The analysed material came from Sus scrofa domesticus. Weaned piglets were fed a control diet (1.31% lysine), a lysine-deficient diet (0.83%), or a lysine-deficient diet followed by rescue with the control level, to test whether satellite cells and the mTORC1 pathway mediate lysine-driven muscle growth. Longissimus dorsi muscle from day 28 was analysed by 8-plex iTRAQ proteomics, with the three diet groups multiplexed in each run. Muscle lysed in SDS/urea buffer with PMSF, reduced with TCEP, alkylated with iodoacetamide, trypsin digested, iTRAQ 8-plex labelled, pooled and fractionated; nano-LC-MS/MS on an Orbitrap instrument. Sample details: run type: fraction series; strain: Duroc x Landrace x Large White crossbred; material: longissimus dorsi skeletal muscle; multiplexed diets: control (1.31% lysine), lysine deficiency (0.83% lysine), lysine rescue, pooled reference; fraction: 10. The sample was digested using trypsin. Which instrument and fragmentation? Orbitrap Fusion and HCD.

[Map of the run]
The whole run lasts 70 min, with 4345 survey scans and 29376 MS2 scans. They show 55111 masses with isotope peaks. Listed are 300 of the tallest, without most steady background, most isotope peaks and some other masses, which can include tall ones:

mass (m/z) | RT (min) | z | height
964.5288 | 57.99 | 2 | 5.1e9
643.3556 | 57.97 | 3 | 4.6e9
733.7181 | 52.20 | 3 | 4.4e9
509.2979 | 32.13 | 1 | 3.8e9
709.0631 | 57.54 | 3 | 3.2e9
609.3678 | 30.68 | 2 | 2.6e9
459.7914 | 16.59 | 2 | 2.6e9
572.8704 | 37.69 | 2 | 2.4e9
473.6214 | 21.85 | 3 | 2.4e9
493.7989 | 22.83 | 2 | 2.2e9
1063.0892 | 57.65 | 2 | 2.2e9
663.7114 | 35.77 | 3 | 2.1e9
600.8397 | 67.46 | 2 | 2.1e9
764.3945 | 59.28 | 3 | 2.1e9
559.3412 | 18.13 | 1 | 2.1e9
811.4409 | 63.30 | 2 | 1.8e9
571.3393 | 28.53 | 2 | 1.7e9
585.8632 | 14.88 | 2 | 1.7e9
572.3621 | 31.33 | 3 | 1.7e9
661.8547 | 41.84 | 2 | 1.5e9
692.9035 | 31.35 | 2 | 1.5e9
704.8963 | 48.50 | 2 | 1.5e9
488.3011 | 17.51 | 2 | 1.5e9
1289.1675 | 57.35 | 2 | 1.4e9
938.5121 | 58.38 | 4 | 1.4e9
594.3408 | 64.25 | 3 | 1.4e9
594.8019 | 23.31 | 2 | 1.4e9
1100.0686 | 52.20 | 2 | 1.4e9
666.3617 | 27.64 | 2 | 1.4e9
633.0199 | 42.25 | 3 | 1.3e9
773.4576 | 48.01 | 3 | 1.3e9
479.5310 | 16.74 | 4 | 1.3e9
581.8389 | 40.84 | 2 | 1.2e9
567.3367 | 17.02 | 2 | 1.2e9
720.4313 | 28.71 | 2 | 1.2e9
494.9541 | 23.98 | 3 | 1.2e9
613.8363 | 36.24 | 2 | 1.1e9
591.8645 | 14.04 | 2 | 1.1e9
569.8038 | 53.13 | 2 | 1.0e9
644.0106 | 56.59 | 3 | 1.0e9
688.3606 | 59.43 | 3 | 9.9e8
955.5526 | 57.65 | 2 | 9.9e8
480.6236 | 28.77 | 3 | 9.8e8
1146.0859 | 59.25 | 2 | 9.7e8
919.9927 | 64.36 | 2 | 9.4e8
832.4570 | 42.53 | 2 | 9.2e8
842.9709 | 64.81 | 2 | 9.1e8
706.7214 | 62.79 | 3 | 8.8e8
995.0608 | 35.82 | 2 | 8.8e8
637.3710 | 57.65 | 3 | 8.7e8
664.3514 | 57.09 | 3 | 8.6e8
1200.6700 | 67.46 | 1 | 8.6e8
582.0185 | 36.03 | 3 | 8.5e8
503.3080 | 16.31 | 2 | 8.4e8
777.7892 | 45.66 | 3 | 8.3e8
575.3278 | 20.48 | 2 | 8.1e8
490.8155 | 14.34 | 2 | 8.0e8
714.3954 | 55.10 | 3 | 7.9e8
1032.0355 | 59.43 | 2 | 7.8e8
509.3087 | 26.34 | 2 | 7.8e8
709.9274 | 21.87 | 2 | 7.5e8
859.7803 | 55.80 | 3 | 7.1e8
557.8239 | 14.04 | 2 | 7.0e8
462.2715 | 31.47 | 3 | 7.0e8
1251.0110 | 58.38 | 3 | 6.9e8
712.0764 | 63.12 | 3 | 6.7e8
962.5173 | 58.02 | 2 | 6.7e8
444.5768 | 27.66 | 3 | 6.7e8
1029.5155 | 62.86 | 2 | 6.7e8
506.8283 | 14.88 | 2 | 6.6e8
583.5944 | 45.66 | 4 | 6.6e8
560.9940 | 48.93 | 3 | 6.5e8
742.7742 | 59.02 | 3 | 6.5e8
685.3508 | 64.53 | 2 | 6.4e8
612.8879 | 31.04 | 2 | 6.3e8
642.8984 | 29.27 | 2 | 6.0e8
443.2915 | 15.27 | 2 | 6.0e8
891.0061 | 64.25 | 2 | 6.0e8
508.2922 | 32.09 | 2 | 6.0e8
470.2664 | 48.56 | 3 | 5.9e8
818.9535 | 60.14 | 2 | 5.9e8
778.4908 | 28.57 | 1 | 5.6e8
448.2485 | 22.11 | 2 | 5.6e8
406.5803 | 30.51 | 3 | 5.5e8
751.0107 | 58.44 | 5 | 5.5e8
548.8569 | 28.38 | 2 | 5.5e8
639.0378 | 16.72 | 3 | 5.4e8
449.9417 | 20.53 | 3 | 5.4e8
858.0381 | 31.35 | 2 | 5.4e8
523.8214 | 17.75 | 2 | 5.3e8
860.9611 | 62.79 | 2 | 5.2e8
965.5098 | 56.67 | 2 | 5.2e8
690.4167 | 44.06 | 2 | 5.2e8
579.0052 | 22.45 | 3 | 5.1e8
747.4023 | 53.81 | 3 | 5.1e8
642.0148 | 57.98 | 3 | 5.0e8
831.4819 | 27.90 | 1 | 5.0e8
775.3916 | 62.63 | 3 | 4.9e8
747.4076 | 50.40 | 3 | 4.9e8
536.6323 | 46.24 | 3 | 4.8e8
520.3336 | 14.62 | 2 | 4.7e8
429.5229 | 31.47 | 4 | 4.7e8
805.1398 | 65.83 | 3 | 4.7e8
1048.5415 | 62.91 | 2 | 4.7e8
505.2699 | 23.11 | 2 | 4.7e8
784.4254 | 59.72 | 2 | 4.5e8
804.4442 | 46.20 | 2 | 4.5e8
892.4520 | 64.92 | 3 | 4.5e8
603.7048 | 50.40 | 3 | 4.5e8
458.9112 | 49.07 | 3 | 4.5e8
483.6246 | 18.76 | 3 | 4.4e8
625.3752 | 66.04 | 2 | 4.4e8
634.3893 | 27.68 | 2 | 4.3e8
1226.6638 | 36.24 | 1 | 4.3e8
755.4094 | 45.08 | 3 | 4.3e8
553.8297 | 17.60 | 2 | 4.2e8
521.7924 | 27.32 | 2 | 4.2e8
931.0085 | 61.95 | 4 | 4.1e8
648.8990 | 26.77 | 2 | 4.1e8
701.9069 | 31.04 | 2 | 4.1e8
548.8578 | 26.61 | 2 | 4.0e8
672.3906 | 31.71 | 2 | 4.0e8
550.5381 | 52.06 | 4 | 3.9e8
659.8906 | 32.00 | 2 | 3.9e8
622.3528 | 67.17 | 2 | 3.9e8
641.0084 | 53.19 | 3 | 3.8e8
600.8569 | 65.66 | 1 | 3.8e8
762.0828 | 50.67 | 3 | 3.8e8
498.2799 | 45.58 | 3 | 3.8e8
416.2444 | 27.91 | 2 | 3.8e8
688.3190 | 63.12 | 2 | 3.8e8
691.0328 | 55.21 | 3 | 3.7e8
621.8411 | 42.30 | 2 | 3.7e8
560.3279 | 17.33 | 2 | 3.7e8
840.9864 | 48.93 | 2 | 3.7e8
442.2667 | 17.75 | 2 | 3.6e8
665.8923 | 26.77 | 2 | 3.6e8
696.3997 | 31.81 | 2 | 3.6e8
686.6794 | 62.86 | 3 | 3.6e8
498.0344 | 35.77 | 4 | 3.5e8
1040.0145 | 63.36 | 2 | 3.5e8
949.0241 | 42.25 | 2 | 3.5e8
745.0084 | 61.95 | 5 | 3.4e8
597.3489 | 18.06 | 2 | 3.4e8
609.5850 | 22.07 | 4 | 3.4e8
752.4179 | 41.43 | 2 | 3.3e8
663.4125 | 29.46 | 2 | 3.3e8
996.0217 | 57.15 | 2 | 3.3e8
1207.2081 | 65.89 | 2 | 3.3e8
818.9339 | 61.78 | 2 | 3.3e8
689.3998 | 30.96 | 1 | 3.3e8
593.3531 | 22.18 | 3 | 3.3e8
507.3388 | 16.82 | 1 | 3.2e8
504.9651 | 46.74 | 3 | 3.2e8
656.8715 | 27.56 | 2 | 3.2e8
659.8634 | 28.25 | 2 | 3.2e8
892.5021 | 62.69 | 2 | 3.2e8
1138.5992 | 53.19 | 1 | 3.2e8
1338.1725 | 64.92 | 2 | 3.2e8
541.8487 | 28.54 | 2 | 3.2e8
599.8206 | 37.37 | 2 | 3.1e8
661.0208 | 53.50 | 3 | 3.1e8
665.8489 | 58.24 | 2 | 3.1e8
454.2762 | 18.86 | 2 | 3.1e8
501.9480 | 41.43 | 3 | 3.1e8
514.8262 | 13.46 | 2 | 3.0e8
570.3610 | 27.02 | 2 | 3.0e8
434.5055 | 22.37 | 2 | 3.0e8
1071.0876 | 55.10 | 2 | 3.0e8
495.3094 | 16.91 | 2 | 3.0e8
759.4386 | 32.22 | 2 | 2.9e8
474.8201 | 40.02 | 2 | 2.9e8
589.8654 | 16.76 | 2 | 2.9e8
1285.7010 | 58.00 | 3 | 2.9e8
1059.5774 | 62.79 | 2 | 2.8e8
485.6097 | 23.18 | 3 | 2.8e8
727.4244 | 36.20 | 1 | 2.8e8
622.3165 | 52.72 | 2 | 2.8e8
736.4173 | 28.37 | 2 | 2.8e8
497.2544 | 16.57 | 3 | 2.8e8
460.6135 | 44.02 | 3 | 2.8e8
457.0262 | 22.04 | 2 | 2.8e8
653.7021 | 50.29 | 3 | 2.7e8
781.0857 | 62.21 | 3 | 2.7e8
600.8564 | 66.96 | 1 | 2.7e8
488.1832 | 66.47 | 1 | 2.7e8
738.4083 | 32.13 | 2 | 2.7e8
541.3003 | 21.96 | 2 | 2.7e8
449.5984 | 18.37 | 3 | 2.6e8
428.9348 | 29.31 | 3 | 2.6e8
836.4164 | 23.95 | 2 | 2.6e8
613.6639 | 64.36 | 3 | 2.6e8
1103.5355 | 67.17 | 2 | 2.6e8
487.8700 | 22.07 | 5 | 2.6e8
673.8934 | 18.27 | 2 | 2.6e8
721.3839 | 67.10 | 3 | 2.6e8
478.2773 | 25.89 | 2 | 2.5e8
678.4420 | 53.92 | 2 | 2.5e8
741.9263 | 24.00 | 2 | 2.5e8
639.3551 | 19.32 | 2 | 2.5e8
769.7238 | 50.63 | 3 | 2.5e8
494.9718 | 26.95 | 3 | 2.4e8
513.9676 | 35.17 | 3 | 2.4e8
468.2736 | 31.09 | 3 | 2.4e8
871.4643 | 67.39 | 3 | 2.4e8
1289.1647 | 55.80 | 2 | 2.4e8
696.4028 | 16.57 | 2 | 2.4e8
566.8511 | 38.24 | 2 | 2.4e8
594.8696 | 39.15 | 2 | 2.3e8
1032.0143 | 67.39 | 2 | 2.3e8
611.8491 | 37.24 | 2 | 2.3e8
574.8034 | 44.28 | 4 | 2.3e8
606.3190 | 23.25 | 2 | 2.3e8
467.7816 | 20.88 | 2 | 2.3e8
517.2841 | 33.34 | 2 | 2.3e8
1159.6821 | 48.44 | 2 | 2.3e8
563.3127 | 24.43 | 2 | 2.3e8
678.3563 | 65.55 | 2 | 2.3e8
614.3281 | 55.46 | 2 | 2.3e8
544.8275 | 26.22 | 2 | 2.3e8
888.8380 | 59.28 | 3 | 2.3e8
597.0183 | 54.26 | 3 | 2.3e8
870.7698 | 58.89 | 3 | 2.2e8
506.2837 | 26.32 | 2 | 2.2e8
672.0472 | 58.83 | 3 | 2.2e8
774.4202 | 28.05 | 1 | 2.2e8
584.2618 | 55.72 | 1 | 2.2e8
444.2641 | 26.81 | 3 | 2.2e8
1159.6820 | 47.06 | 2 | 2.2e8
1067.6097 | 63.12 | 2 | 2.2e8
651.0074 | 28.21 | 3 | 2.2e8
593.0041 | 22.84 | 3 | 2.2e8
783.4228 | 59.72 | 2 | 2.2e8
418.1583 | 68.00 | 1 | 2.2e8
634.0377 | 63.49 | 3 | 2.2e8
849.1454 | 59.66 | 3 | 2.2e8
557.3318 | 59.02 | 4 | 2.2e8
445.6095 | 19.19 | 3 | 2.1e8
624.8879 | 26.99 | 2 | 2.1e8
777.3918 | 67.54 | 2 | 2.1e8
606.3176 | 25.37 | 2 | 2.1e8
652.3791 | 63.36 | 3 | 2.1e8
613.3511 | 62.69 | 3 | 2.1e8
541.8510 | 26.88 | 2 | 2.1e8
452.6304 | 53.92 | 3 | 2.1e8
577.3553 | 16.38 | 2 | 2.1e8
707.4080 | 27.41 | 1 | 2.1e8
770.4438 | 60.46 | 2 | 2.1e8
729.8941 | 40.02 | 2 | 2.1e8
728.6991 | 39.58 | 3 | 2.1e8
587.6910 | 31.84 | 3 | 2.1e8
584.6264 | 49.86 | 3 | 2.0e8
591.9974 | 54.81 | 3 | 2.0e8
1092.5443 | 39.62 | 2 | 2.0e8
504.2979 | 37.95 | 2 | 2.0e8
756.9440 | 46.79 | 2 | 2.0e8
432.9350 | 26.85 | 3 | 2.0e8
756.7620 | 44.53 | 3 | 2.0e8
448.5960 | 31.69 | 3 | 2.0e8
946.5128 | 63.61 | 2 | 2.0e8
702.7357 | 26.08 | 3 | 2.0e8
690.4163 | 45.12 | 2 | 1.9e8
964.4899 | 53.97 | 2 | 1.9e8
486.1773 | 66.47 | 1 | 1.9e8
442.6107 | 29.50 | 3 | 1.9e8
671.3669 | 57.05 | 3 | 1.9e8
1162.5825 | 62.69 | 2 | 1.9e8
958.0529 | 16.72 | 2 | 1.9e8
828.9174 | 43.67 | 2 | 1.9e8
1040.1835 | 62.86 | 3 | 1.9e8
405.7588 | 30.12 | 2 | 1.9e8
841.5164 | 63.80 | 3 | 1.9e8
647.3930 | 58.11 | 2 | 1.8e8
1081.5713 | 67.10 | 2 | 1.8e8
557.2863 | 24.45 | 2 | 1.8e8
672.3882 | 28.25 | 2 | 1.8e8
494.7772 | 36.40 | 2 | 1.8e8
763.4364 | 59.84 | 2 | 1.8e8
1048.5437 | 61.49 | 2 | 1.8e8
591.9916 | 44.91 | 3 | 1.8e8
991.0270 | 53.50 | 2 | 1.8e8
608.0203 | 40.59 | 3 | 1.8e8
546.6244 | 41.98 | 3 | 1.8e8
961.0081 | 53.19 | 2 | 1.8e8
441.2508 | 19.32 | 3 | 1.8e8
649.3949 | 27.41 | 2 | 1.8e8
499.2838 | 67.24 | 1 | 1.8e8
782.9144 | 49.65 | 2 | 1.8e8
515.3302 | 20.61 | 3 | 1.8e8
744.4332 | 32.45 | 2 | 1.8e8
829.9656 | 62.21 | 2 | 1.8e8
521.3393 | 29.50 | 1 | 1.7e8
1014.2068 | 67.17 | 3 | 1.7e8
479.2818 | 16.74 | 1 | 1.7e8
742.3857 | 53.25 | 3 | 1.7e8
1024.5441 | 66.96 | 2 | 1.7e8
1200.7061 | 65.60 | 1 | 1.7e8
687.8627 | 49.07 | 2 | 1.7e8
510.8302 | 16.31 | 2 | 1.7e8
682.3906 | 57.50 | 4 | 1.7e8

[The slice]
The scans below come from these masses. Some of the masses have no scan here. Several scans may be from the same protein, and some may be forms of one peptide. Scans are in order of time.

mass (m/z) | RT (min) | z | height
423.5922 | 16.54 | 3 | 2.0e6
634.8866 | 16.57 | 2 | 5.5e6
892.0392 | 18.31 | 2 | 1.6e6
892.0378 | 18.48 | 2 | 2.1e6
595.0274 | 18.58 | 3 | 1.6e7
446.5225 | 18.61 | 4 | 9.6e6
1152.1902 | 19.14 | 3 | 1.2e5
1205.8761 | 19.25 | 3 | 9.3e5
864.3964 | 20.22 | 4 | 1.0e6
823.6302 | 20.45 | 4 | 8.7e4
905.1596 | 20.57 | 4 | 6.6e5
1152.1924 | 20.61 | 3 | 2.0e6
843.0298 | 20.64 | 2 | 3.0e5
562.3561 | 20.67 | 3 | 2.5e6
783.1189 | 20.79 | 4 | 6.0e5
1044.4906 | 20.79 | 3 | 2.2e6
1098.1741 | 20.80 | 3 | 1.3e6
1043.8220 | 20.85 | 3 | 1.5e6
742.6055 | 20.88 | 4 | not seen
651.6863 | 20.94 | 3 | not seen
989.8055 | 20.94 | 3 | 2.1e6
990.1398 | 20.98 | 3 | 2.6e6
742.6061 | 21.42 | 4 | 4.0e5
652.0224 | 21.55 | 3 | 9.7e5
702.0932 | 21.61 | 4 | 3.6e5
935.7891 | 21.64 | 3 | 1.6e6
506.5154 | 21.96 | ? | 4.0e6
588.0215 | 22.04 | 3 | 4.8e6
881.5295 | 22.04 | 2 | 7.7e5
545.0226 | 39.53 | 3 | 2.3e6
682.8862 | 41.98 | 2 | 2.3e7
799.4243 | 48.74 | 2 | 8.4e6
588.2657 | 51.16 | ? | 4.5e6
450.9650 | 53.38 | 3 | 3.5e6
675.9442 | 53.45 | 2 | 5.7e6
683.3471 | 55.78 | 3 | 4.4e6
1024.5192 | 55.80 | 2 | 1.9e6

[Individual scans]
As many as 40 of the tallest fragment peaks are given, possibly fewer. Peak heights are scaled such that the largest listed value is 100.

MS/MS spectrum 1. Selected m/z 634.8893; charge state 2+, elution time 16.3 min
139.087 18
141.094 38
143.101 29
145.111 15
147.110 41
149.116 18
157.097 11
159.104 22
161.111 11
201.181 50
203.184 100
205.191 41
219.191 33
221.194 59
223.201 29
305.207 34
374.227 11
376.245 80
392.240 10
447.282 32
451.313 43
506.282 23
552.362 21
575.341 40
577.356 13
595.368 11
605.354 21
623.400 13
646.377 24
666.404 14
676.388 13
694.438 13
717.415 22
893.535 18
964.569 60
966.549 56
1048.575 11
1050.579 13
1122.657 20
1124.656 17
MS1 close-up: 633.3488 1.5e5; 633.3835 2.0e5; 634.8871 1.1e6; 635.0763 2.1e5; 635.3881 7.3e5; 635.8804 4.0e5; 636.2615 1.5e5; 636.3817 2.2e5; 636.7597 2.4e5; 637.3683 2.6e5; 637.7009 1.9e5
Annotation: 376.245 b1, 451.313 y1, 575.341 b3, 447.282 b2, 646.377 b4, 717.415 b5, 552.362 y2, 893.535 y6, 623.400 y3, 694.438 y4
Peptide call: (+304.21)-AAQAATK(+304.21) 99%
From: Triadin (TRDN, A0A4X1TLS9)

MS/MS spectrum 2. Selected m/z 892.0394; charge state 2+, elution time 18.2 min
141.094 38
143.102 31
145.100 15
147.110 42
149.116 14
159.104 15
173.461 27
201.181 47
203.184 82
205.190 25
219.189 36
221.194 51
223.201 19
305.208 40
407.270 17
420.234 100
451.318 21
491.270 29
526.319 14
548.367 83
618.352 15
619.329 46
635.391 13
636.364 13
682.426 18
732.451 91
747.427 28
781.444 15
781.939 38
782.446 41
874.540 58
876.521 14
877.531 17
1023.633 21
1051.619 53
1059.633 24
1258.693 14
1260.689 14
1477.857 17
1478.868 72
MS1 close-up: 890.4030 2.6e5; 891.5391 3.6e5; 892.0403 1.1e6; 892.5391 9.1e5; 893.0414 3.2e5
Annotation: 420.234 b1, 732.451 y4, 548.367 y2, 1051.619 b4, 619.329 b3, 305.208 tag ion, 491.270 b2, 451.318 y1, 1023.633 a4, 682.426 y7 2+, 618.352 b6 2+, 526.319 b4 2+, 635.391 y3
Peptide call: (+304.21)-DAQK(+304.21)PSPK(+304.21) 99%
From: Triadin (TRDN, A0A4X1TLS9)

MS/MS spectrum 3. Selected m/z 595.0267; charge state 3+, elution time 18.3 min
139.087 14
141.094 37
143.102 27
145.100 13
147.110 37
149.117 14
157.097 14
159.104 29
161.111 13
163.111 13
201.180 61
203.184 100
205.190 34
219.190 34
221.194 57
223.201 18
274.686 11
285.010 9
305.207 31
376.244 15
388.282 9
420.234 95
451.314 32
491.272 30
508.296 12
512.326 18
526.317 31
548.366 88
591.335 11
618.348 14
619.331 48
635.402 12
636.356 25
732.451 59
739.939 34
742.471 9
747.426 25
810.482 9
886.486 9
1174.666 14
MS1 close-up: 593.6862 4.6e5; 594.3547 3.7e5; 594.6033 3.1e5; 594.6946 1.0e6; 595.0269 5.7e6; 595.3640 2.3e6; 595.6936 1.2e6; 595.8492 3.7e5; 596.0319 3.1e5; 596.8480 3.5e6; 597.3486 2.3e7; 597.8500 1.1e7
Same neutral mass as scan 2, at another charge and at about the same time. Shared peaks include scan 2's b1, b2, b3, b4 2+, y1, y2, y3 and y4.
Annotation: 420.234 b1, 548.366 y2, 732.451 y4, 619.331 b3, 451.314 y1, 526.317 b4 2+, 305.207 tag ion, 491.272 b2, 635.402 y3, 591.335 a3, 274.686 y2 2+
Peptide call: (+304.21)-DAQK(+304.21)PSPK(+304.21) 99%
From: Triadin (TRDN, A0A4X1TLS9)

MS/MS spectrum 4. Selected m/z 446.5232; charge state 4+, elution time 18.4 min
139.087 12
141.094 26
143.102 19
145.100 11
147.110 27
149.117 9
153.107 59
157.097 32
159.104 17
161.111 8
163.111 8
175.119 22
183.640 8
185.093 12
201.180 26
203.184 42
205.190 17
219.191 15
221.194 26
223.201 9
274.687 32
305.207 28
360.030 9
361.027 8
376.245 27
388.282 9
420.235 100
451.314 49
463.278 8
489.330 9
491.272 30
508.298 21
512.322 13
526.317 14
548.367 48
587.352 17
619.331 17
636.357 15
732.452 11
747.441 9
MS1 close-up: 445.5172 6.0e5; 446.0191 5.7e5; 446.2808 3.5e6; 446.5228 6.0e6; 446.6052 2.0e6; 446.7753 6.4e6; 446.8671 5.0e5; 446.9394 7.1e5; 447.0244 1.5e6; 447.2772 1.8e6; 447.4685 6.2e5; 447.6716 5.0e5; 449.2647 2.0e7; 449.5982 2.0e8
Same neutral mass as scan 2, at another charge and at about the same time. Shared peaks include that scan's b1, b2, b3, b4 2+, y1, y2 and y4.
Annotation: 420.235 b1, 451.314 y1, 548.367 y2, 274.687 y2 2+, 491.272 b2, 305.207 tag ion, 619.331 b3, 526.317 b4 2+, 732.452 y4, 463.278 a2
Peptide call: (+304.21)-DAQK(+304.21)PSPK(+304.21) 99%
From: Triadin (TRDN, A0A4X1TLS9)

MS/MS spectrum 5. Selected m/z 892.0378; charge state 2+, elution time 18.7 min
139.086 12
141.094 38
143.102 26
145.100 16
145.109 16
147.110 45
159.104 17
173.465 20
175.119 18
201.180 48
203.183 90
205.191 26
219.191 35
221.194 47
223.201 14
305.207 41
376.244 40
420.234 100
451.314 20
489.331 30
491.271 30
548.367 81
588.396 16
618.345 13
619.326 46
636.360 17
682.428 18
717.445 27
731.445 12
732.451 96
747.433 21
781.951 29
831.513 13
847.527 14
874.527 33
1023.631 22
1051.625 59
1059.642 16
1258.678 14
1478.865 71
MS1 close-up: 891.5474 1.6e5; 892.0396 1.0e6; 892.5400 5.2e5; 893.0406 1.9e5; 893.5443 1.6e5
Same neutral mass as scan 4, in a different charge state and at about the same time. The peaks in common include that scan's b1, b2, b3, y1, y2 and y4.
Annotation: 420.234 b1, 732.451 y4, 548.367 y2, 1051.625 b4, 619.326 b3, 305.207 tag ion, 491.271 b2, 1023.631 a4, 451.314 y1, 682.428 y7 2+
Peptide call: (+304.21)-DAQK(+304.21)PSPK(+304.21) 99%
From: Triadin (TRDN, A0A4X1TLS9)

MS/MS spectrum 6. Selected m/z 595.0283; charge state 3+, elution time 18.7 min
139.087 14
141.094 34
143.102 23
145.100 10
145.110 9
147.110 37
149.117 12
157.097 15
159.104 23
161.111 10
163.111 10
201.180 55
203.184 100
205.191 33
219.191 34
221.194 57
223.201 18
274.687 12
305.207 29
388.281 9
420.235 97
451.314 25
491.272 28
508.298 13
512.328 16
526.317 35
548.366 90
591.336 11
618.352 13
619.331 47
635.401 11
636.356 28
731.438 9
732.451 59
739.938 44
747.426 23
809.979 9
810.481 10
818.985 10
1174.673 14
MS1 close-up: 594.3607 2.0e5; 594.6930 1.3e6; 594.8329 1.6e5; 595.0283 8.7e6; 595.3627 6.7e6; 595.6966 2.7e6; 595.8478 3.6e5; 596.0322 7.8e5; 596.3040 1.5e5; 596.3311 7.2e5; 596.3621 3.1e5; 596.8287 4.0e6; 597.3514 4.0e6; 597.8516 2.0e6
The same neutral mass as scan 4, in a different charge state and at about the same time. Recurring here: scan 4's b1, b2, b3, b4 2+, y1, y2, y2 2+ and y4.
Annotation: 420.235 b1, 548.366 y2, 732.451 y4, 619.331 b3, 526.317 b4 2+, 305.207 tag ion, 491.272 b2, 451.314 y1, 618.352 b6 2+, 274.687 y2 2+, 635.401 y3, 591.336 a3
Peptide call: (+304.21)-DAQK(+304.21)PSPK(+304.21) 99%
From: Triadin (TRDN, A0A4X1TLS9)

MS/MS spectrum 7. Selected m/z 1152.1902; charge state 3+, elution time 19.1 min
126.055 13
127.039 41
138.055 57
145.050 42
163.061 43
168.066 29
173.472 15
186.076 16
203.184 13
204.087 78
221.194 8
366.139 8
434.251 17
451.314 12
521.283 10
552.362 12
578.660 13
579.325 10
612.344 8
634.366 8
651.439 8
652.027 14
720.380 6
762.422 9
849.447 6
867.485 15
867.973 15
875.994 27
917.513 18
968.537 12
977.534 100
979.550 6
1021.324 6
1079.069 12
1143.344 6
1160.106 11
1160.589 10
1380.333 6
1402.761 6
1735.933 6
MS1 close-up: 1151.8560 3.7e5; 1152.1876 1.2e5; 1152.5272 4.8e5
Annotation: 977.534 Y1 2+, 204.087 oxonium HexNAc, 138.055 oxonium HexNAc fragment, 168.066 oxonium HexNAc-2H2O, 875.994 Y0 2+, 434.251 b1, 186.076 oxonium HexNAc-H2O, 652.027 Y1 3+, 552.362 y2, 1079.069 Y2 2+, 451.314 y1, 521.283 b2, 762.422 b4, 366.139 oxonium HexHexNAc, 634.366 b3, 849.447 b5
Peptide call: (+304.21)-ESLQSHN(+1702.58)VTK(+304.21) with an M+1 precursor 90%
From: Triadin (TRDN, A0A4X1TLS9)

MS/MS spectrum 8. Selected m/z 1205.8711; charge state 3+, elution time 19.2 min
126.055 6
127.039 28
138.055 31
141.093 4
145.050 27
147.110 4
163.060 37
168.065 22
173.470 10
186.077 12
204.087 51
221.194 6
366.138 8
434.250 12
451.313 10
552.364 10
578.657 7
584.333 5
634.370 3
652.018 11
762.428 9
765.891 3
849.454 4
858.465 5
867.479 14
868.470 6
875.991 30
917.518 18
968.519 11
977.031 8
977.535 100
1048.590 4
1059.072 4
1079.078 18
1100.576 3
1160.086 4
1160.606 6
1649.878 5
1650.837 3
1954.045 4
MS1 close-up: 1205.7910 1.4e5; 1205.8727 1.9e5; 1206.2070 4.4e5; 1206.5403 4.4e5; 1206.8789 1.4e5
Annotation: 977.535 Y1 2+, 204.087 oxonium HexNAc, 138.055 oxonium HexNAc fragment, 875.991 Y0 2+, 168.065 oxonium HexNAc-2H2O, 1079.078 Y2 2+, 186.077 oxonium HexNAc-H2O, 434.250 b1, 968.519 b6-H2O, 652.018 Y1 3+, 552.364 y2, 451.313 y1, 762.428 b4, 366.138 oxonium HexHexNAc, 584.333 Y0 3+, 1160.086 Y3 2+, 1954.045 Y1, 849.454 b5, 634.370 b3, 1100.576 b7
Peptide call: (+304.21)-ESLQSHNVTK(+304.21), glycosylated (about 1865 Da of glycan, composition uncertain) 90%
From: Triadin (TRDN, A0A4X1TLS9)

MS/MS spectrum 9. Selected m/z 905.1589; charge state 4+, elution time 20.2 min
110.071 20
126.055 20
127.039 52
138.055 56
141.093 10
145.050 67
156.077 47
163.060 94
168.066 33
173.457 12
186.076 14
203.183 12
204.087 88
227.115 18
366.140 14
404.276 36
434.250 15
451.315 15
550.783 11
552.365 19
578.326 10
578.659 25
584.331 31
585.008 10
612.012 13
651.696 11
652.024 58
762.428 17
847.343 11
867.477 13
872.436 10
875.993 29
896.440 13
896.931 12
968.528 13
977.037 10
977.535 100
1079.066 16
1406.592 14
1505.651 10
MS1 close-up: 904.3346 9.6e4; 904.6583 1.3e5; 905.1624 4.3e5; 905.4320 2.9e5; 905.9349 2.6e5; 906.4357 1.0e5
Annotation: 977.535 Y1 2+, 204.087 oxonium HexNAc, 652.024 Y1 3+, 138.055 oxonium HexNAc fragment, 168.066 oxonium HexNAc-2H2O, 584.331 Y0 3+, 875.993 Y0 2+, 110.071 H immonium, 552.365 y2, 762.428 b4, 1079.066 Y2 2+, 451.315 y1, 434.250 b1, 186.076 oxonium HexNAc-H2O, 366.140 oxonium HexHexNAc, 550.783 b7 2+
Peptide call: (+304.21)-ESLQSHN(+1864.63)VTK(+304.21) with an M+2 precursor 90%
From: Triadin (TRDN, A0A4X1TLS9)

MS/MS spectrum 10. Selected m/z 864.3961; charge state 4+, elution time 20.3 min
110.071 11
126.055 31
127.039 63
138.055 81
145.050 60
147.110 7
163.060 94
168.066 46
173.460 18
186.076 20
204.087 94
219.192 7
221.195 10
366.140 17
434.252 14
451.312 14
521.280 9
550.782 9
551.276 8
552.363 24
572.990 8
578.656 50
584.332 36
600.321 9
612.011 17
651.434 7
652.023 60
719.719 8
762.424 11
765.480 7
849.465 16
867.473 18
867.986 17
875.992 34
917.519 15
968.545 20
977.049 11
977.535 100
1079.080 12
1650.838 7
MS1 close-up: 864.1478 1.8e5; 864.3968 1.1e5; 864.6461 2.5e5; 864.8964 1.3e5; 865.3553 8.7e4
Annotation: 977.535 Y1 2+, 204.087 oxonium HexNAc, 138.055 oxonium HexNAc fragment, 652.023 Y1 3+, 168.066 oxonium HexNAc-2H2O, 584.332 Y0 3+, 875.992 Y0 2+, 552.363 y2, 186.076 oxonium HexNAc-H2O, 366.140 oxonium HexHexNAc, 849.465 b5, 451.312 y1, 434.252 b1, 1079.080 Y2 2+, 110.071 H immonium, 762.424 b4, 521.280 b2, 600.321 b8 2+, 550.782 b7 2+, 719.719 Y2 3+, 651.434 y3, 765.480 y4
Peptide call: (+304.21)-ESLQSHN(+1702.58)VTK(+304.21) with an M+1 precursor 90%
From: Triadin (TRDN, A0A4X1TLS9)

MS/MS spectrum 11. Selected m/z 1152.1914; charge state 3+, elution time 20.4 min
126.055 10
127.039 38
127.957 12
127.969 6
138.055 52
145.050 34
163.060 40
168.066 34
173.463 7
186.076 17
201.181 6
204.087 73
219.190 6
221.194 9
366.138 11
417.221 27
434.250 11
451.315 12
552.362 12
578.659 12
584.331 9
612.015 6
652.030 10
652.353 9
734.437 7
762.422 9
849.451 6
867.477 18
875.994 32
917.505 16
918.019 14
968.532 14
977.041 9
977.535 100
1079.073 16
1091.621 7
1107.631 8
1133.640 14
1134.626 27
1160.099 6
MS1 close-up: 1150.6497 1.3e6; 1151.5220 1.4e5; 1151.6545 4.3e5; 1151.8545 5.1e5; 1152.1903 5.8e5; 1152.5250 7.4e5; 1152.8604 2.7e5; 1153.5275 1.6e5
Annotation: 977.535 Y1 2+, 204.087 oxonium HexNAc, 138.055 oxonium HexNAc fragment, 168.066 oxonium HexNAc-2H2O, 875.994 Y0 2+, 186.076 oxonium HexNAc-H2O, 1079.073 Y2 2+, 552.362 y2, 451.315 y1, 434.250 b1, 366.138 oxonium HexHexNAc, 652.030 Y1 3+, 584.331 Y0 3+, 762.422 b4, 849.451 b5, 1160.099 Y3 2+
Peptide call: (+304.21)-ESLQSHN(+1702.58)VTK(+304.21) with an M+1 precursor 90%
From: Triadin (TRDN, A0A4X1TLS9)

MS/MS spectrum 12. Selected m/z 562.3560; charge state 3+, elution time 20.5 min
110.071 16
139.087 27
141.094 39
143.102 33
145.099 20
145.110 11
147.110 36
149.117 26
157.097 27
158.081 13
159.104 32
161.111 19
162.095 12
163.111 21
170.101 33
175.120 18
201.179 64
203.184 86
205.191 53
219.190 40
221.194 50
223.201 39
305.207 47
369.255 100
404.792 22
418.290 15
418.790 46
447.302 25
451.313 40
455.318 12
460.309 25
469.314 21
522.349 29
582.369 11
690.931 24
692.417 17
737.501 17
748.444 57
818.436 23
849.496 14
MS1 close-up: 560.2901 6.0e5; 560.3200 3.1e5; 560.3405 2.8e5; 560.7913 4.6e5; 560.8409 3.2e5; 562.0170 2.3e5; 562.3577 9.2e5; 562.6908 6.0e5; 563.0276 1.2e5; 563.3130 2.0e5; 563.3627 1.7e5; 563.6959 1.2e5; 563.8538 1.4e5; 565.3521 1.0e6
Annotation: 369.255 b1 2+, 748.444 y4, 305.207 tag ion, 418.790 b2 2+, 451.313 y1, 522.349 y2, 460.309 b3-H2O 2+, 469.314 b3 2+, 737.501 b1, 849.496 y5, 582.369 b5 2+
Peptide call: (+304.21)-K(+304.21)VTPEAK(+304.21) 98%
From: Triadin (TRDN, A0A4X1TLS9)

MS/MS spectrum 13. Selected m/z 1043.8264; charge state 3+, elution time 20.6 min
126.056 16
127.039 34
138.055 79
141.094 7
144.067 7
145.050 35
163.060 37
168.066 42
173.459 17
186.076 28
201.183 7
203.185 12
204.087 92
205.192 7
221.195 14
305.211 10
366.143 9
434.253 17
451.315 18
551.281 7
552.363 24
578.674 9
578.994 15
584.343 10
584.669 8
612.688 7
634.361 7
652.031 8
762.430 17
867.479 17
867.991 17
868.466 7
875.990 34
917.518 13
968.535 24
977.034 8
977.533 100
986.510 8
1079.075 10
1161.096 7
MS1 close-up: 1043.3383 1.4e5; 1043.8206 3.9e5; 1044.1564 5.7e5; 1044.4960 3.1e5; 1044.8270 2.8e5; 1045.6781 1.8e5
Annotation: 977.533 Y1 2+, 204.087 oxonium HexNAc, 138.055 oxonium HexNAc fragment, 168.066 oxonium HexNAc-2H2O, 875.990 Y0 2+, 186.076 oxonium HexNAc-H2O, 552.363 y2, 451.315 y1, 434.253 b1, 762.430 b4, 1079.075 Y2 2+, 305.211 tag ion, 366.143 oxonium HexHexNAc, 652.031 Y1 3+, 986.510 b6, 634.361 b3, 144.067 oxonium HexNAc fragment
Peptide call: (+304.21)-ESLQSHN(+1378.48)VTK(+304.21) 90%
From: Triadin (TRDN, A0A4X1TLS9)

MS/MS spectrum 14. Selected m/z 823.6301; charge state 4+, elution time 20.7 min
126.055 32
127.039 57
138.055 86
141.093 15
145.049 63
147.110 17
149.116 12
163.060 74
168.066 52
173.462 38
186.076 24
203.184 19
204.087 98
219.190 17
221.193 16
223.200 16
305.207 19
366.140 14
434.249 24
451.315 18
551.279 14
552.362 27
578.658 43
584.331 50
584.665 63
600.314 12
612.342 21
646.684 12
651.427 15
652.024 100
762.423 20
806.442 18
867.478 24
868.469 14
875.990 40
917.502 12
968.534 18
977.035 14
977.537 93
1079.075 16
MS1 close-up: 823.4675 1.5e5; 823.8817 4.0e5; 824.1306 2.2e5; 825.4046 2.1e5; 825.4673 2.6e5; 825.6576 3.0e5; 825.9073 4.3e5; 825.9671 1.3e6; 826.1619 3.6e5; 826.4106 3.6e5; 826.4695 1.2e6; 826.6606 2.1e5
Annotation: 652.024 Y1 3+, 204.087 oxonium HexNAc, 977.537 Y1 2+, 138.055 oxonium HexNAc fragment, 584.665 Y0 3+ 13C, 168.066 oxonium HexNAc-2H2O, 584.331 Y0 3+, 875.990 Y0 2+, 552.362 y2, 434.249 b1, 186.076 oxonium HexNAc-H2O, 762.423 b4, 451.315 y1, 1079.075 Y2 2+, 651.427 y3, 366.140 oxonium HexHexNAc, 600.314 b8 2+
Peptide call: (+304.21)-ESLQSHN(+1540.53)VTK(+304.21) 90%
From: Triadin (TRDN, A0A4X1TLS9)

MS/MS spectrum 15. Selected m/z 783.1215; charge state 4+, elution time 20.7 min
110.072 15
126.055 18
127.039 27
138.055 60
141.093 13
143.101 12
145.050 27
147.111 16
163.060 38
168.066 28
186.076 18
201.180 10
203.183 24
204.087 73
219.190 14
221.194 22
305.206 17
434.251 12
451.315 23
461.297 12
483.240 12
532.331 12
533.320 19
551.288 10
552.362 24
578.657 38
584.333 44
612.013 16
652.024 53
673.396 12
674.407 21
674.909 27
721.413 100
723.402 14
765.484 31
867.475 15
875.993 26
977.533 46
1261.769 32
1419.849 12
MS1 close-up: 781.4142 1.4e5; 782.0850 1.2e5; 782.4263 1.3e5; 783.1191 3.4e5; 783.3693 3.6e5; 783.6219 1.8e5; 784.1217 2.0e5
Annotation: 204.087 oxonium HexNAc, 138.055 oxonium HexNAc fragment, 652.024 Y1 3+, 977.533 Y1 2+, 584.333 Y0 3+, 765.484 y4, 168.066 oxonium HexNAc-2H2O, 875.993 Y0 2+, 552.362 y2, 451.315 y1, 186.076 oxonium HexNAc-H2O, 110.072 H immonium, 434.251 b1
Peptide call: (+304.21)-ESLQSHN(+1378.48)VTK(+304.21) 90%
From: Triadin (TRDN, A0A4X1TLS9)

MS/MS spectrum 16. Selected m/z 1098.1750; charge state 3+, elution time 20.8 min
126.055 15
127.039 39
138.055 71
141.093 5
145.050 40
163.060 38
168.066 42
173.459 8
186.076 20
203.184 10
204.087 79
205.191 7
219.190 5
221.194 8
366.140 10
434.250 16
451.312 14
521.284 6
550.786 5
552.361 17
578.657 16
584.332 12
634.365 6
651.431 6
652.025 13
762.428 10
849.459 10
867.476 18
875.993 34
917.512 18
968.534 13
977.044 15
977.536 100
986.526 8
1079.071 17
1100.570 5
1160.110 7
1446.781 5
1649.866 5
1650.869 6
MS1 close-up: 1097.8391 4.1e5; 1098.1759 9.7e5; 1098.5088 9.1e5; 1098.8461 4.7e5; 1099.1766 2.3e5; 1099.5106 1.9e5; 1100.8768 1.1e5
Annotation: 977.536 Y1 2+, 204.087 oxonium HexNAc, 138.055 oxonium HexNAc fragment, 168.066 oxonium HexNAc-2H2O, 875.993 Y0 2+, 186.076 oxonium HexNAc-H2O, 552.361 y2, 1079.071 Y2 2+, 434.250 b1, 451.312 y1, 652.025 Y1 3+, 584.332 Y0 3+, 366.140 oxonium HexHexNAc, 762.428 b4, 849.459 b5, 986.526 b6, 1160.110 Y3 2+, 521.284 b2, 634.365 b3, 651.431 y3, 1100.570 b7, 550.786 b7 2+
Peptide call: (+304.21)-ESLQSHN(+1540.53)VTK(+304.21) with an M+1 precursor 90%
From: Triadin (TRDN, A0A4X1TLS9)

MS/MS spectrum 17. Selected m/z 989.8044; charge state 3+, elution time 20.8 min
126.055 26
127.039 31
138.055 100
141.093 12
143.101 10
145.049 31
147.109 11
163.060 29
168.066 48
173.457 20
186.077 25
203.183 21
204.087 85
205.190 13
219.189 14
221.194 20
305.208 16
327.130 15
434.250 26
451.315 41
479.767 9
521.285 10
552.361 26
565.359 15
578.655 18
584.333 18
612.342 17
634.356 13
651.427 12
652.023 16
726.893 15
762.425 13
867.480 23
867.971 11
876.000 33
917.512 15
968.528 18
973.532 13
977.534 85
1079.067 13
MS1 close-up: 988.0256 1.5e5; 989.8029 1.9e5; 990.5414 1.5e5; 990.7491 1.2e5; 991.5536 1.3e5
Annotation: 138.055 oxonium HexNAc fragment, 977.534 Y1 2+, 204.087 oxonium HexNAc, 168.066 oxonium HexNAc-2H2O, 451.315 y1, 876.000 Y0 2+, 552.361 y2, 434.250 b1, 186.077 oxonium HexNAc-H2O, 584.333 Y0 3+, 305.208 tag ion, 652.023 Y1 3+, 762.425 b4, 1079.067 Y2 2+, 651.427 y3, 521.285 b2
Peptide call: (+304.21)-ESLQSHN(+1216.42)VTK(+304.21) 90%
From: Triadin (TRDN, A0A4X1TLS9)

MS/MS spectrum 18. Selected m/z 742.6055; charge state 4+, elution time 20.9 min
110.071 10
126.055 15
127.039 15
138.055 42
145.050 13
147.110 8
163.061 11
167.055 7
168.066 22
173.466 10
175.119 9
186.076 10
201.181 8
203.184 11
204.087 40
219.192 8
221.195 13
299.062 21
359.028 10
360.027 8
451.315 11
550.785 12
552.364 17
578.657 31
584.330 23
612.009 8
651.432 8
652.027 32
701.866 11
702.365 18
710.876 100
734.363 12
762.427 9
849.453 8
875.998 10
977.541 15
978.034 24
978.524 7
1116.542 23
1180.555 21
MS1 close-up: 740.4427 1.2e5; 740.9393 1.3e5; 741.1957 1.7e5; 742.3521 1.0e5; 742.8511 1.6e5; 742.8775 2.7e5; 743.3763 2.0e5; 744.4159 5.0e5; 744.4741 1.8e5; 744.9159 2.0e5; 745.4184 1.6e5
Annotation: 138.055 oxonium HexNAc fragment, 204.087 oxonium HexNAc, 652.027 Y1 3+, 978.034 Y1 2+ 13C, 584.330 Y0 3+, 168.066 oxonium HexNAc-2H2O, 552.364 y2, 977.541 Y1 2+, 550.785 b7 2+, 451.315 y1, 875.998 Y0 2+, 110.071 H immonium, 186.076 oxonium HexNAc-H2O, 762.427 b4, 849.453 b5, 651.432 y3
Peptide call: (+304.21)-ESLQSHN(+1216.42)VTK(+304.21) 90%
From: Triadin (TRDN, A0A4X1TLS9)

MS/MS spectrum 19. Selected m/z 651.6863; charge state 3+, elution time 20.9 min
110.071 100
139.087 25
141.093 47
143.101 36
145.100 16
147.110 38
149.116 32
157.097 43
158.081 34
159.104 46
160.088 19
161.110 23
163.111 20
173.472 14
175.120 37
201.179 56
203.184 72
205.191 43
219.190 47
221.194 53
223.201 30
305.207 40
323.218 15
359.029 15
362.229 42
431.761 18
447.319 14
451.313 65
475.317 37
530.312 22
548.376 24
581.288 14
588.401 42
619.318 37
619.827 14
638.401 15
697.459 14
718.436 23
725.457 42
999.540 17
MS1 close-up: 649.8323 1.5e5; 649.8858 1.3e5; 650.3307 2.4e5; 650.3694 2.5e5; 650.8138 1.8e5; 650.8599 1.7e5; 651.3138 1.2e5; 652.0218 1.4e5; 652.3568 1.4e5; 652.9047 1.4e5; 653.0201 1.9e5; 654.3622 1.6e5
Annotation: 110.071 H immonium, 451.313 y1, 725.457 b4, 362.229 b1, 588.401 b3, 475.317 b2, 431.761 b5 2+, 447.319 a2, 697.459 a4
Peptide call: (+304.21)-GIIHHVC(+57.02)DEHK(+304.21) 99%
From: DEP domain containing MTOR interacting protein (DEPTOR, A0A8D0K7V1)

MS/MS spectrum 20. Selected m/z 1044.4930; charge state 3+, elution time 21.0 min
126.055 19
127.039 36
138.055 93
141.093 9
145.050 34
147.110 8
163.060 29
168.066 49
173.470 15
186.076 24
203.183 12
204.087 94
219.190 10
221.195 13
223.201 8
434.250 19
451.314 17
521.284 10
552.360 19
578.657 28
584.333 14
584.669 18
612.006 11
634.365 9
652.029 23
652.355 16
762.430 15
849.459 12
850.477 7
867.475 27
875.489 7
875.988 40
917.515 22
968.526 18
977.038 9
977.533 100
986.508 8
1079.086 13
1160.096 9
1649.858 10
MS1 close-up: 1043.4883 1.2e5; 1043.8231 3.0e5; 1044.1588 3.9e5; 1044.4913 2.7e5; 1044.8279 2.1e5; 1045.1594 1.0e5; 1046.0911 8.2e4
Annotation: 977.533 Y1 2+, 204.087 oxonium HexNAc, 138.055 oxonium HexNAc fragment, 168.066 oxonium HexNAc-2H2O, 875.988 Y0 2+, 186.076 oxonium HexNAc-H2O, 652.029 Y1 3+, 552.360 y2, 434.250 b1, 584.669 Y0 3+ 13C, 451.314 y1, 762.430 b4, 584.333 Y0 3+, 849.459 b5, 521.284 b2, 634.365 b3, 1160.096 Y3 2+, 986.508 b6
Peptide call: (+304.21)-ESLQSHN(+1378.48)VTK(+304.21) with an M+2 precursor 90%
From: Triadin (TRDN, A0A4X1TLS9)

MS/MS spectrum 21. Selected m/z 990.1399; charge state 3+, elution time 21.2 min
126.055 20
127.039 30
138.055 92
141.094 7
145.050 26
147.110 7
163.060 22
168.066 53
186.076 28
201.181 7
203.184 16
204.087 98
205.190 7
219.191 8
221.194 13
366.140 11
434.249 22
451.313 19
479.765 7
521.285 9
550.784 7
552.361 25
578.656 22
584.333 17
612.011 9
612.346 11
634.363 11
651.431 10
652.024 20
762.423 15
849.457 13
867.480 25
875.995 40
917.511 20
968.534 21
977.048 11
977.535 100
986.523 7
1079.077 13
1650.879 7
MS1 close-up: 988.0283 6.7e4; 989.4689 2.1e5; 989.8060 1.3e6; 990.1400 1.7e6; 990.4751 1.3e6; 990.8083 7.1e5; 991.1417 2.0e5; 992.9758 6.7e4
Annotation: 977.535 Y1 2+, 204.087 oxonium HexNAc, 138.055 oxonium HexNAc fragment, 168.066 oxonium HexNAc-2H2O, 875.995 Y0 2+, 186.076 oxonium HexNAc-H2O, 552.361 y2, 434.249 b1, 652.024 Y1 3+, 451.313 y1, 584.333 Y0 3+, 762.423 b4, 1079.077 Y2 2+, 849.457 b5, 634.363 b3, 366.140 oxonium HexHexNAc, 651.431 y3, 521.285 b2, 550.784 b7 2+, 986.523 b6
Peptide call: (+304.21)-ESLQSHN(+1216.42)VTK(+304.21) with an M+1 precursor 90%
From: Triadin (TRDN, A0A4X1TLS9)

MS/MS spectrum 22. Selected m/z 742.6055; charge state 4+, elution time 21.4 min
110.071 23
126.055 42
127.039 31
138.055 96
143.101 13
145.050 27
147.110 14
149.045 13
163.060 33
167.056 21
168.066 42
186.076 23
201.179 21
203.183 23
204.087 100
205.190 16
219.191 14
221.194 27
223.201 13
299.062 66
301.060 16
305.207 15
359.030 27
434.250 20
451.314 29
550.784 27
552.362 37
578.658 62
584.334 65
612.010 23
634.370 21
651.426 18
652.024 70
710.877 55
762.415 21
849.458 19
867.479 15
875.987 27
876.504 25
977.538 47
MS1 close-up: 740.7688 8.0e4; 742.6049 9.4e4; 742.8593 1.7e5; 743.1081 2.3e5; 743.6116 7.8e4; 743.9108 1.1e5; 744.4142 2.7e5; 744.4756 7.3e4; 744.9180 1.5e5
Annotation: 204.087 oxonium HexNAc, 138.055 oxonium HexNAc fragment, 652.024 Y1 3+, 584.334 Y0 3+, 977.538 Y1 2+, 168.066 oxonium HexNAc-2H2O, 552.362 y2, 451.314 y1, 550.784 b7 2+, 875.987 Y0 2+, 110.071 H immonium, 186.076 oxonium HexNAc-H2O, 634.370 b3, 762.415 b4, 434.250 b1, 849.458 b5, 651.426 y3
Peptide call: (+304.21)-ESLQSHN(+1216.42)VTK(+304.21) 90%
From: Triadin (TRDN, A0A4X1TLS9)

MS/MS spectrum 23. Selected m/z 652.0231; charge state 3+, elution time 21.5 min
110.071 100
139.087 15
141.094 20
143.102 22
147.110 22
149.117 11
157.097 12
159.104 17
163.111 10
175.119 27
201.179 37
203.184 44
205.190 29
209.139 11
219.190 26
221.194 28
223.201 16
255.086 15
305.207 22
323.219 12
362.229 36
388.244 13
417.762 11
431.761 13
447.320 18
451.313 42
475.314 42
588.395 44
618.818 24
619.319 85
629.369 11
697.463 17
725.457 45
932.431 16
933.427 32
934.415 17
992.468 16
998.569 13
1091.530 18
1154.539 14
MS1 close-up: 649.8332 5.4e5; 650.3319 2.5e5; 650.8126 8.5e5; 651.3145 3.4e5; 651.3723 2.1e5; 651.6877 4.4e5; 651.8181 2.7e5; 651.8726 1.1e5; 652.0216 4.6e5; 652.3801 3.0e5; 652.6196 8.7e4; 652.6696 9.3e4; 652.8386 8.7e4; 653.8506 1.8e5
Annotation: 110.071 H immonium, 619.319 b8 2+ 13C, 725.457 b4, 588.395 b3, 475.314 b2, 451.313 y1, 362.229 b1, 618.818 b8 2+, 305.207 tag ion, 447.320 a2, 1091.530 y6, 992.468 y5, 431.761 b5 2+
Peptide call: (+304.21)-GIIHHVC(+57.02)DEHK(+304.21) with an M+1 precursor 99%
From: DEP domain containing MTOR interacting protein (DEPTOR, A0A8D0K7V1)

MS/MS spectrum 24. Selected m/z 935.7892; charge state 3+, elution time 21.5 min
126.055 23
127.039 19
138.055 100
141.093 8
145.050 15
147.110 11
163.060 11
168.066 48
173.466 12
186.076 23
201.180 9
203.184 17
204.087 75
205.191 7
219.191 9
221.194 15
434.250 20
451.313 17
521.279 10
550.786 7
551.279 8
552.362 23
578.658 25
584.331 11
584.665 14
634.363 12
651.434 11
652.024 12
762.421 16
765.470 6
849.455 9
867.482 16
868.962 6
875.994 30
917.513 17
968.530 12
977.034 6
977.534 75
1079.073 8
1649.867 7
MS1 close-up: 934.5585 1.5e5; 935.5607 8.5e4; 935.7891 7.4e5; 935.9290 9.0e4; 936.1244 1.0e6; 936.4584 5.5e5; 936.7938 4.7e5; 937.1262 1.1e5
Annotation: 138.055 oxonium HexNAc fragment, 204.087 oxonium HexNAc, 977.534 Y1 2+, 168.066 oxonium HexNAc-2H2O, 875.994 Y0 2+, 186.076 oxonium HexNAc-H2O, 552.362 y2, 434.250 b1, 451.313 y1, 762.421 b4, 584.665 Y0 3+ 13C, 634.363 b3, 652.024 Y1 3+, 584.331 Y0 3+, 651.434 y3, 521.279 b2, 849.455 b5, 1079.073 Y2 2+, 550.786 b7 2+, 765.470 y4
Peptide call: (+304.21)-ESLQSHN(+1054.37)VTK(+304.21) 90%
From: Triadin (TRDN, A0A4X1TLS9)

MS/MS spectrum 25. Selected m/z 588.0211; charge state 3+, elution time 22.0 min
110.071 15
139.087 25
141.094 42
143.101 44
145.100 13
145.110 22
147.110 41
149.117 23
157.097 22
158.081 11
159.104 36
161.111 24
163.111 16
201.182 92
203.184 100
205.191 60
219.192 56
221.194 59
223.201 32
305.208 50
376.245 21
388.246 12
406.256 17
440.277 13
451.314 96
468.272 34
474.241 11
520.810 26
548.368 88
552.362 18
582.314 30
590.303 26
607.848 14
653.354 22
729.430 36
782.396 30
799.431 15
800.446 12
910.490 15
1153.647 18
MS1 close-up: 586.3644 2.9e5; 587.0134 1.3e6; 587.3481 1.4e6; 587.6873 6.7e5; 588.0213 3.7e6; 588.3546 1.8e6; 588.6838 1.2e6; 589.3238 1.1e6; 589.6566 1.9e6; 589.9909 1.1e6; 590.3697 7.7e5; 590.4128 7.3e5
Annotation: 451.314 y1, 548.368 y2, 305.208 tag ion, 468.272 b1, 582.314 b2, 782.396 b4, 653.354 b3, 607.848 b5 2+, 440.277 a1
Peptide call: (+304.21)-YNAEK(+304.21)PK(+304.21) 99%
From: Catalase (A0A8D1C4M3)

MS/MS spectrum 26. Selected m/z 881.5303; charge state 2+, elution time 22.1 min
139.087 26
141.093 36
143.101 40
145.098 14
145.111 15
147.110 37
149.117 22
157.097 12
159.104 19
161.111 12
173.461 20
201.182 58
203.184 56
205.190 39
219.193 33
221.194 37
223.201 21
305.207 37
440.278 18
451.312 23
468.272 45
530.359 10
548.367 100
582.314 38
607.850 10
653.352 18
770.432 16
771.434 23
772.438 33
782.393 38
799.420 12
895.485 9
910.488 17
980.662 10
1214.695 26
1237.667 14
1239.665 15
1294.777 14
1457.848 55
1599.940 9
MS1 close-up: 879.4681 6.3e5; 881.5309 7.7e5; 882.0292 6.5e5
The same neutral mass as scan 25, in a different charge state and at about the same time. Shared peaks include that scan's b1, b2, b3, b4, b5 2+, y1 and y2.
Annotation: 548.367 y2, 468.272 b1, 582.314 b2, 782.393 b4, 1214.695 b5, 451.312 y1, 653.352 b3, 440.278 a1, 1294.777 y6, 607.850 b5 2+, 530.359 y2-H2O, 980.662 y3
Peptide call: (+304.21)-YNAEK(+304.21)PK(+304.21) 99%
From: Catalase (A0A8D1C4M3)

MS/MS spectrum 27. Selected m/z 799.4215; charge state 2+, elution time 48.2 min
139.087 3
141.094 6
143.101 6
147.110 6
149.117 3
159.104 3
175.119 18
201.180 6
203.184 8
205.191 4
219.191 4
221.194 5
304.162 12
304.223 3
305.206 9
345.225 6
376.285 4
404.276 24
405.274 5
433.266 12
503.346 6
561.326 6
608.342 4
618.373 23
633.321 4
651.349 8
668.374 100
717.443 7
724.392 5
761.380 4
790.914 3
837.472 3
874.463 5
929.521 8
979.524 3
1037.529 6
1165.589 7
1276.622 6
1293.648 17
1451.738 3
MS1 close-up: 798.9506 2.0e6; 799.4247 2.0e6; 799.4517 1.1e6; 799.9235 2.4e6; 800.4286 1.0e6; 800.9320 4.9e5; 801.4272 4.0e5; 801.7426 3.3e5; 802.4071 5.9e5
Annotation: 175.119 y1, 304.162 y2, 1165.589 y9, 1037.529 y8, 561.326 b2, 405.274 a1, 874.463 y7, 724.392 b3, 633.321 y5, 761.380 y6, 837.472 b4, 790.914 precursor-NH3 2+
Peptide call: (+304.21)-QQYLQSIEER 99%
From: Succinate dehydrogenase [ubiquinone] iron-sulfur subunit, mitochondrial (A0A8D0W630)
Probable co-eluting peptide: (+304.21)-VVDVPDPPEAVR, charge 2, m/z 798.95; its peaks: 345.225 y3, 618.373 b3, 668.374 y6, 717.443 b4, 929.521 b6, 979.524 y9

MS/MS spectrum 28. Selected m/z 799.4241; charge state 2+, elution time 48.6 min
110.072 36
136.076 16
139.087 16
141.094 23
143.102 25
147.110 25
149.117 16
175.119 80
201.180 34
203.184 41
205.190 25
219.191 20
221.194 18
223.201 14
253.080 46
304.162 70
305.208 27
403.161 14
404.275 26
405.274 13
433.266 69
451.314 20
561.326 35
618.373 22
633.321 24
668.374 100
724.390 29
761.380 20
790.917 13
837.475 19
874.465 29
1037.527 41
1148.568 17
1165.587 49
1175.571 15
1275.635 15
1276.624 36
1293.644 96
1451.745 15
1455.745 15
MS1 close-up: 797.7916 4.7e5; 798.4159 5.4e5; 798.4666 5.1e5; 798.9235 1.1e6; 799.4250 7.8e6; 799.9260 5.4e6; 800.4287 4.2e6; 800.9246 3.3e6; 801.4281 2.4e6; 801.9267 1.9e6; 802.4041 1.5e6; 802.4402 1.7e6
The same precursor as scan 27 and at about the same time. The peaks in common include that scan's b4, y1, y2, y5, y6, y7, y8 and y9.
Annotation: 175.119 y1, 304.162 y2, 1165.587 y9, 1037.527 y8, 561.326 b2, 724.390 b3, 874.465 y7, 633.321 y5, 761.380 y6, 837.475 b4, 1148.568 y9-NH3, 136.076 Y immonium, 405.274 a1, 790.917 precursor-NH3 2+
Peptide call: (+304.21)-QQYLQSIEER 99%
From: Succinate dehydrogenase [ubiquinone] iron-sulfur subunit, mitochondrial (A0A8D0W630)

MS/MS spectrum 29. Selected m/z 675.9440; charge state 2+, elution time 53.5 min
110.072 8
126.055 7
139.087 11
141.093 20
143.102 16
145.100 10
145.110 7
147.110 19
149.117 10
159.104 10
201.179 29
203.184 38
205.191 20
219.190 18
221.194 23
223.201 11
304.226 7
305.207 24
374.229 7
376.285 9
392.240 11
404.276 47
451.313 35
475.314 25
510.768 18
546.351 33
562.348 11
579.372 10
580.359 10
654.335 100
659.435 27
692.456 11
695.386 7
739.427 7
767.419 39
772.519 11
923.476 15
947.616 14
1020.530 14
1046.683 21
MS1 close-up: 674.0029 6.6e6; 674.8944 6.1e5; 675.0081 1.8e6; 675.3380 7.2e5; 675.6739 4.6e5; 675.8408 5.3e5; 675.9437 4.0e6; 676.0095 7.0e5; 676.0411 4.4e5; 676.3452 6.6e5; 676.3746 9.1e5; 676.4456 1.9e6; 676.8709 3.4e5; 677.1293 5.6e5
Annotation: 404.276 b1, 451.313 y1, 546.351 b3, 659.435 b4, 475.314 b2, 305.207 tag ion, 947.616 y6, 772.519 b5, 692.456 y3, 562.348 y2-NH3, 579.372 y2, 376.285 a1
Peptide call: (+304.21)-VAALLQK(+304.21) 99%
From: Bleomycin hydrolase (A0A481BM67)

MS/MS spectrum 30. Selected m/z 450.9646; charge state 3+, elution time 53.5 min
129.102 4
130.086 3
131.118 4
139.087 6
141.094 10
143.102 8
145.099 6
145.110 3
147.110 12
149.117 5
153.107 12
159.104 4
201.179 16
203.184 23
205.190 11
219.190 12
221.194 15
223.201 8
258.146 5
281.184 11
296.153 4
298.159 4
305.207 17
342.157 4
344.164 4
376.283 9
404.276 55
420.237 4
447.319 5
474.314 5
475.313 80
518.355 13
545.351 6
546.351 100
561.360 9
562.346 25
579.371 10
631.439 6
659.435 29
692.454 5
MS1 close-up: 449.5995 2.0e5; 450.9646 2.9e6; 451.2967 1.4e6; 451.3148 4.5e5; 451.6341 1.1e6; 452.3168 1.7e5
Same neutral mass as scan 29, in a different charge state and at about the same time. Recurring here: scan 29's b1, b2, b3, b4, y2 and y3.
Annotation: 546.351 b3, 475.313 b2, 404.276 b1, 659.435 b4, 562.346 y2-NH3, 305.207 tag ion, 518.355 a3, 579.371 y2, 561.360 y2-H2O, 376.283 a1, 631.439 a4, 692.454 y3, 447.319 a2, 474.314 y6 2+
Peptide call: (+304.21)-VAALLQK(+304.21) 98%
From: Bleomycin hydrolase (A0A481BM67)

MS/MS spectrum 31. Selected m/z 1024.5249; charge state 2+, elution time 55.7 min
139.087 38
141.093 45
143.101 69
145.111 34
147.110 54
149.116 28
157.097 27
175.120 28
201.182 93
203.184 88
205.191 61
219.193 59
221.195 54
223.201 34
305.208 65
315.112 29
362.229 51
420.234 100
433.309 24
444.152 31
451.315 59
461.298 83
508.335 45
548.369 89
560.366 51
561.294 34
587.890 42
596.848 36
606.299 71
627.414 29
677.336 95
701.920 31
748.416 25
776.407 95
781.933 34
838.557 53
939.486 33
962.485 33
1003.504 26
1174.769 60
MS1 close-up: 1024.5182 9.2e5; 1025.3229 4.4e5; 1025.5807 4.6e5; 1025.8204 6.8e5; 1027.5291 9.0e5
Annotation: 420.234 b1, 677.336 b4, 776.407 b5, 606.299 b3, 305.208 tag ion, 451.315 y1, 508.335 y2, 939.486 y6, 962.485 b6
Peptide call: (+304.21)-DGEAVWFGC(+57.02)DVGK(+304.21) 99%
From: Bleomycin hydrolase (A0A481BM67)

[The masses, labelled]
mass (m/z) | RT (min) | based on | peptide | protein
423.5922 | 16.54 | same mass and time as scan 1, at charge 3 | (+304.21)-AAQAATK(+304.21) | TRDN
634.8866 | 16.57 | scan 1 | (+304.21)-AAQAATK(+304.21) | TRDN
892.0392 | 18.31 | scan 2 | (+304.21)-DAQK(+304.21)PSPK(+304.21) | TRDN
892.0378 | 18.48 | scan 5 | (+304.21)-DAQK(+304.21)PSPK(+304.21) | TRDN
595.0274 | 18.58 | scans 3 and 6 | (+304.21)-DAQK(+304.21)PSPK(+304.21) | TRDN
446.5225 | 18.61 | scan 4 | (+304.21)-DAQK(+304.21)PSPK(+304.21) | TRDN
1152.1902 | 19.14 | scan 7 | (+304.21)-ESLQSHN(+1702.58)VTK(+304.21) with an M+1 precursor | TRDN
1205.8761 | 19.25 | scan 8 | (+304.21)-ESLQSHNVTK(+304.21) plus an N-glycan near 1865 Da; its composition is open | TRDN
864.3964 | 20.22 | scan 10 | (+304.21)-ESLQSHN(+1702.58)VTK(+304.21) with an M+1 precursor | TRDN
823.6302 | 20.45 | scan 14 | (+304.21)-ESLQSHN(+1540.53)VTK(+304.21) | TRDN
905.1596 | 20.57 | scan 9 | (+304.21)-ESLQSHN(+1864.63)VTK(+304.21) with an M+2 precursor | TRDN
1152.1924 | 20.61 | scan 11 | (+304.21)-ESLQSHN(+1702.58)VTK(+304.21) with an M+1 precursor | TRDN
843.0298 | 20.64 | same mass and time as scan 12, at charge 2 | (+304.21)-K(+304.21)VTPEAK(+304.21) | TRDN
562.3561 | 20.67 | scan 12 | (+304.21)-K(+304.21)VTPEAK(+304.21) | TRDN
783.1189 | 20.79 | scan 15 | (+304.21)-ESLQSHN(+1378.48)VTK(+304.21) | TRDN
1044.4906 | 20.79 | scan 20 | (+304.21)-ESLQSHN(+1378.48)VTK(+304.21) with an M+2 precursor | TRDN
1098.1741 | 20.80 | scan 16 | (+304.21)-ESLQSHN(+1540.53)VTK(+304.21) with an M+1 precursor | TRDN
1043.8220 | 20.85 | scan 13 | (+304.21)-ESLQSHN(+1378.48)VTK(+304.21) | TRDN
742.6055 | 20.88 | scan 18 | (+304.21)-ESLQSHN(+1216.42)VTK(+304.21) | TRDN
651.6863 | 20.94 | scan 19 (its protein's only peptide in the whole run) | (+304.21)-GIIHHVC(+57.02)DEHK(+304.21) | DEPTOR (rests on one peptide)
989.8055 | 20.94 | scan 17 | (+304.21)-ESLQSHN(+1216.42)VTK(+304.21) | TRDN
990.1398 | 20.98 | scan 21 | (+304.21)-ESLQSHN(+1216.42)VTK(+304.21) with an M+1 precursor | TRDN
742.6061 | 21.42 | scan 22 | (+304.21)-ESLQSHN(+1216.42)VTK(+304.21) | TRDN
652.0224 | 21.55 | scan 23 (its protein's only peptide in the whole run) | (+304.21)-GIIHHVC(+57.02)DEHK(+304.21) with an M+1 precursor | DEPTOR (rests on one peptide)
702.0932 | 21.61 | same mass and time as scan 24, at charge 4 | (+304.21)-ESLQSHN(+1054.37)VTK(+304.21) | TRDN
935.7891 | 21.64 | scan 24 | (+304.21)-ESLQSHN(+1054.37)VTK(+304.21) | TRDN
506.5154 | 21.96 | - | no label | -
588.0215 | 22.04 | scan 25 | (+304.21)-YNAEK(+304.21)PK(+304.21) | Catalase (A0A8D1C4M3)
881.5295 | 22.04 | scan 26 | (+304.21)-YNAEK(+304.21)PK(+304.21) | Catalase (A0A8D1C4M3)
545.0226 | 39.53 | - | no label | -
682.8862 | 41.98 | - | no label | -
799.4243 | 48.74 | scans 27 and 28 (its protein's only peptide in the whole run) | (+304.21)-QQYLQSIEER | Succinate dehydrogenase [ubiquinone] iron-sulfur subunit, mitochondrial (A0A8D0W630) (rests on one peptide)
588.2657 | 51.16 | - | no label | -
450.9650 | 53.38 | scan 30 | (+304.21)-VAALLQK(+304.21) | Bleomycin hydrolase (A0A481BM67)
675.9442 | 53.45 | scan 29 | (+304.21)-VAALLQK(+304.21) | Bleomycin hydrolase (A0A481BM67)
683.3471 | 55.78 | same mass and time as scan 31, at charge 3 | (+304.21)-DGEAVWFGC(+57.02)DVGK(+304.21) | Bleomycin hydrolase (A0A481BM67)
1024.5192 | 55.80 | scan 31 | (+304.21)-DGEAVWFGC(+57.02)DVGK(+304.21) | Bleomycin hydrolase (A0A481BM67)

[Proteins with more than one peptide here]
- Scans 1, 2, 3, 4, 5, 6, 7, 8, 9, 10, 11, 12, 13, 14, 15, 16, 17, 18, 20, 21, 22 and 24: 4 peptides of Triadin (TRDN, A0A4X1TLS9). These scans cover residues 237-244, 320-326, 364-370 and 640-649 of its 729 residues.
- Scans 29, 30 and 31: 2 peptides of Bleomycin hydrolase (A0A481BM67). These scans cover residues 129-135 and 436-448 of its 539 residues.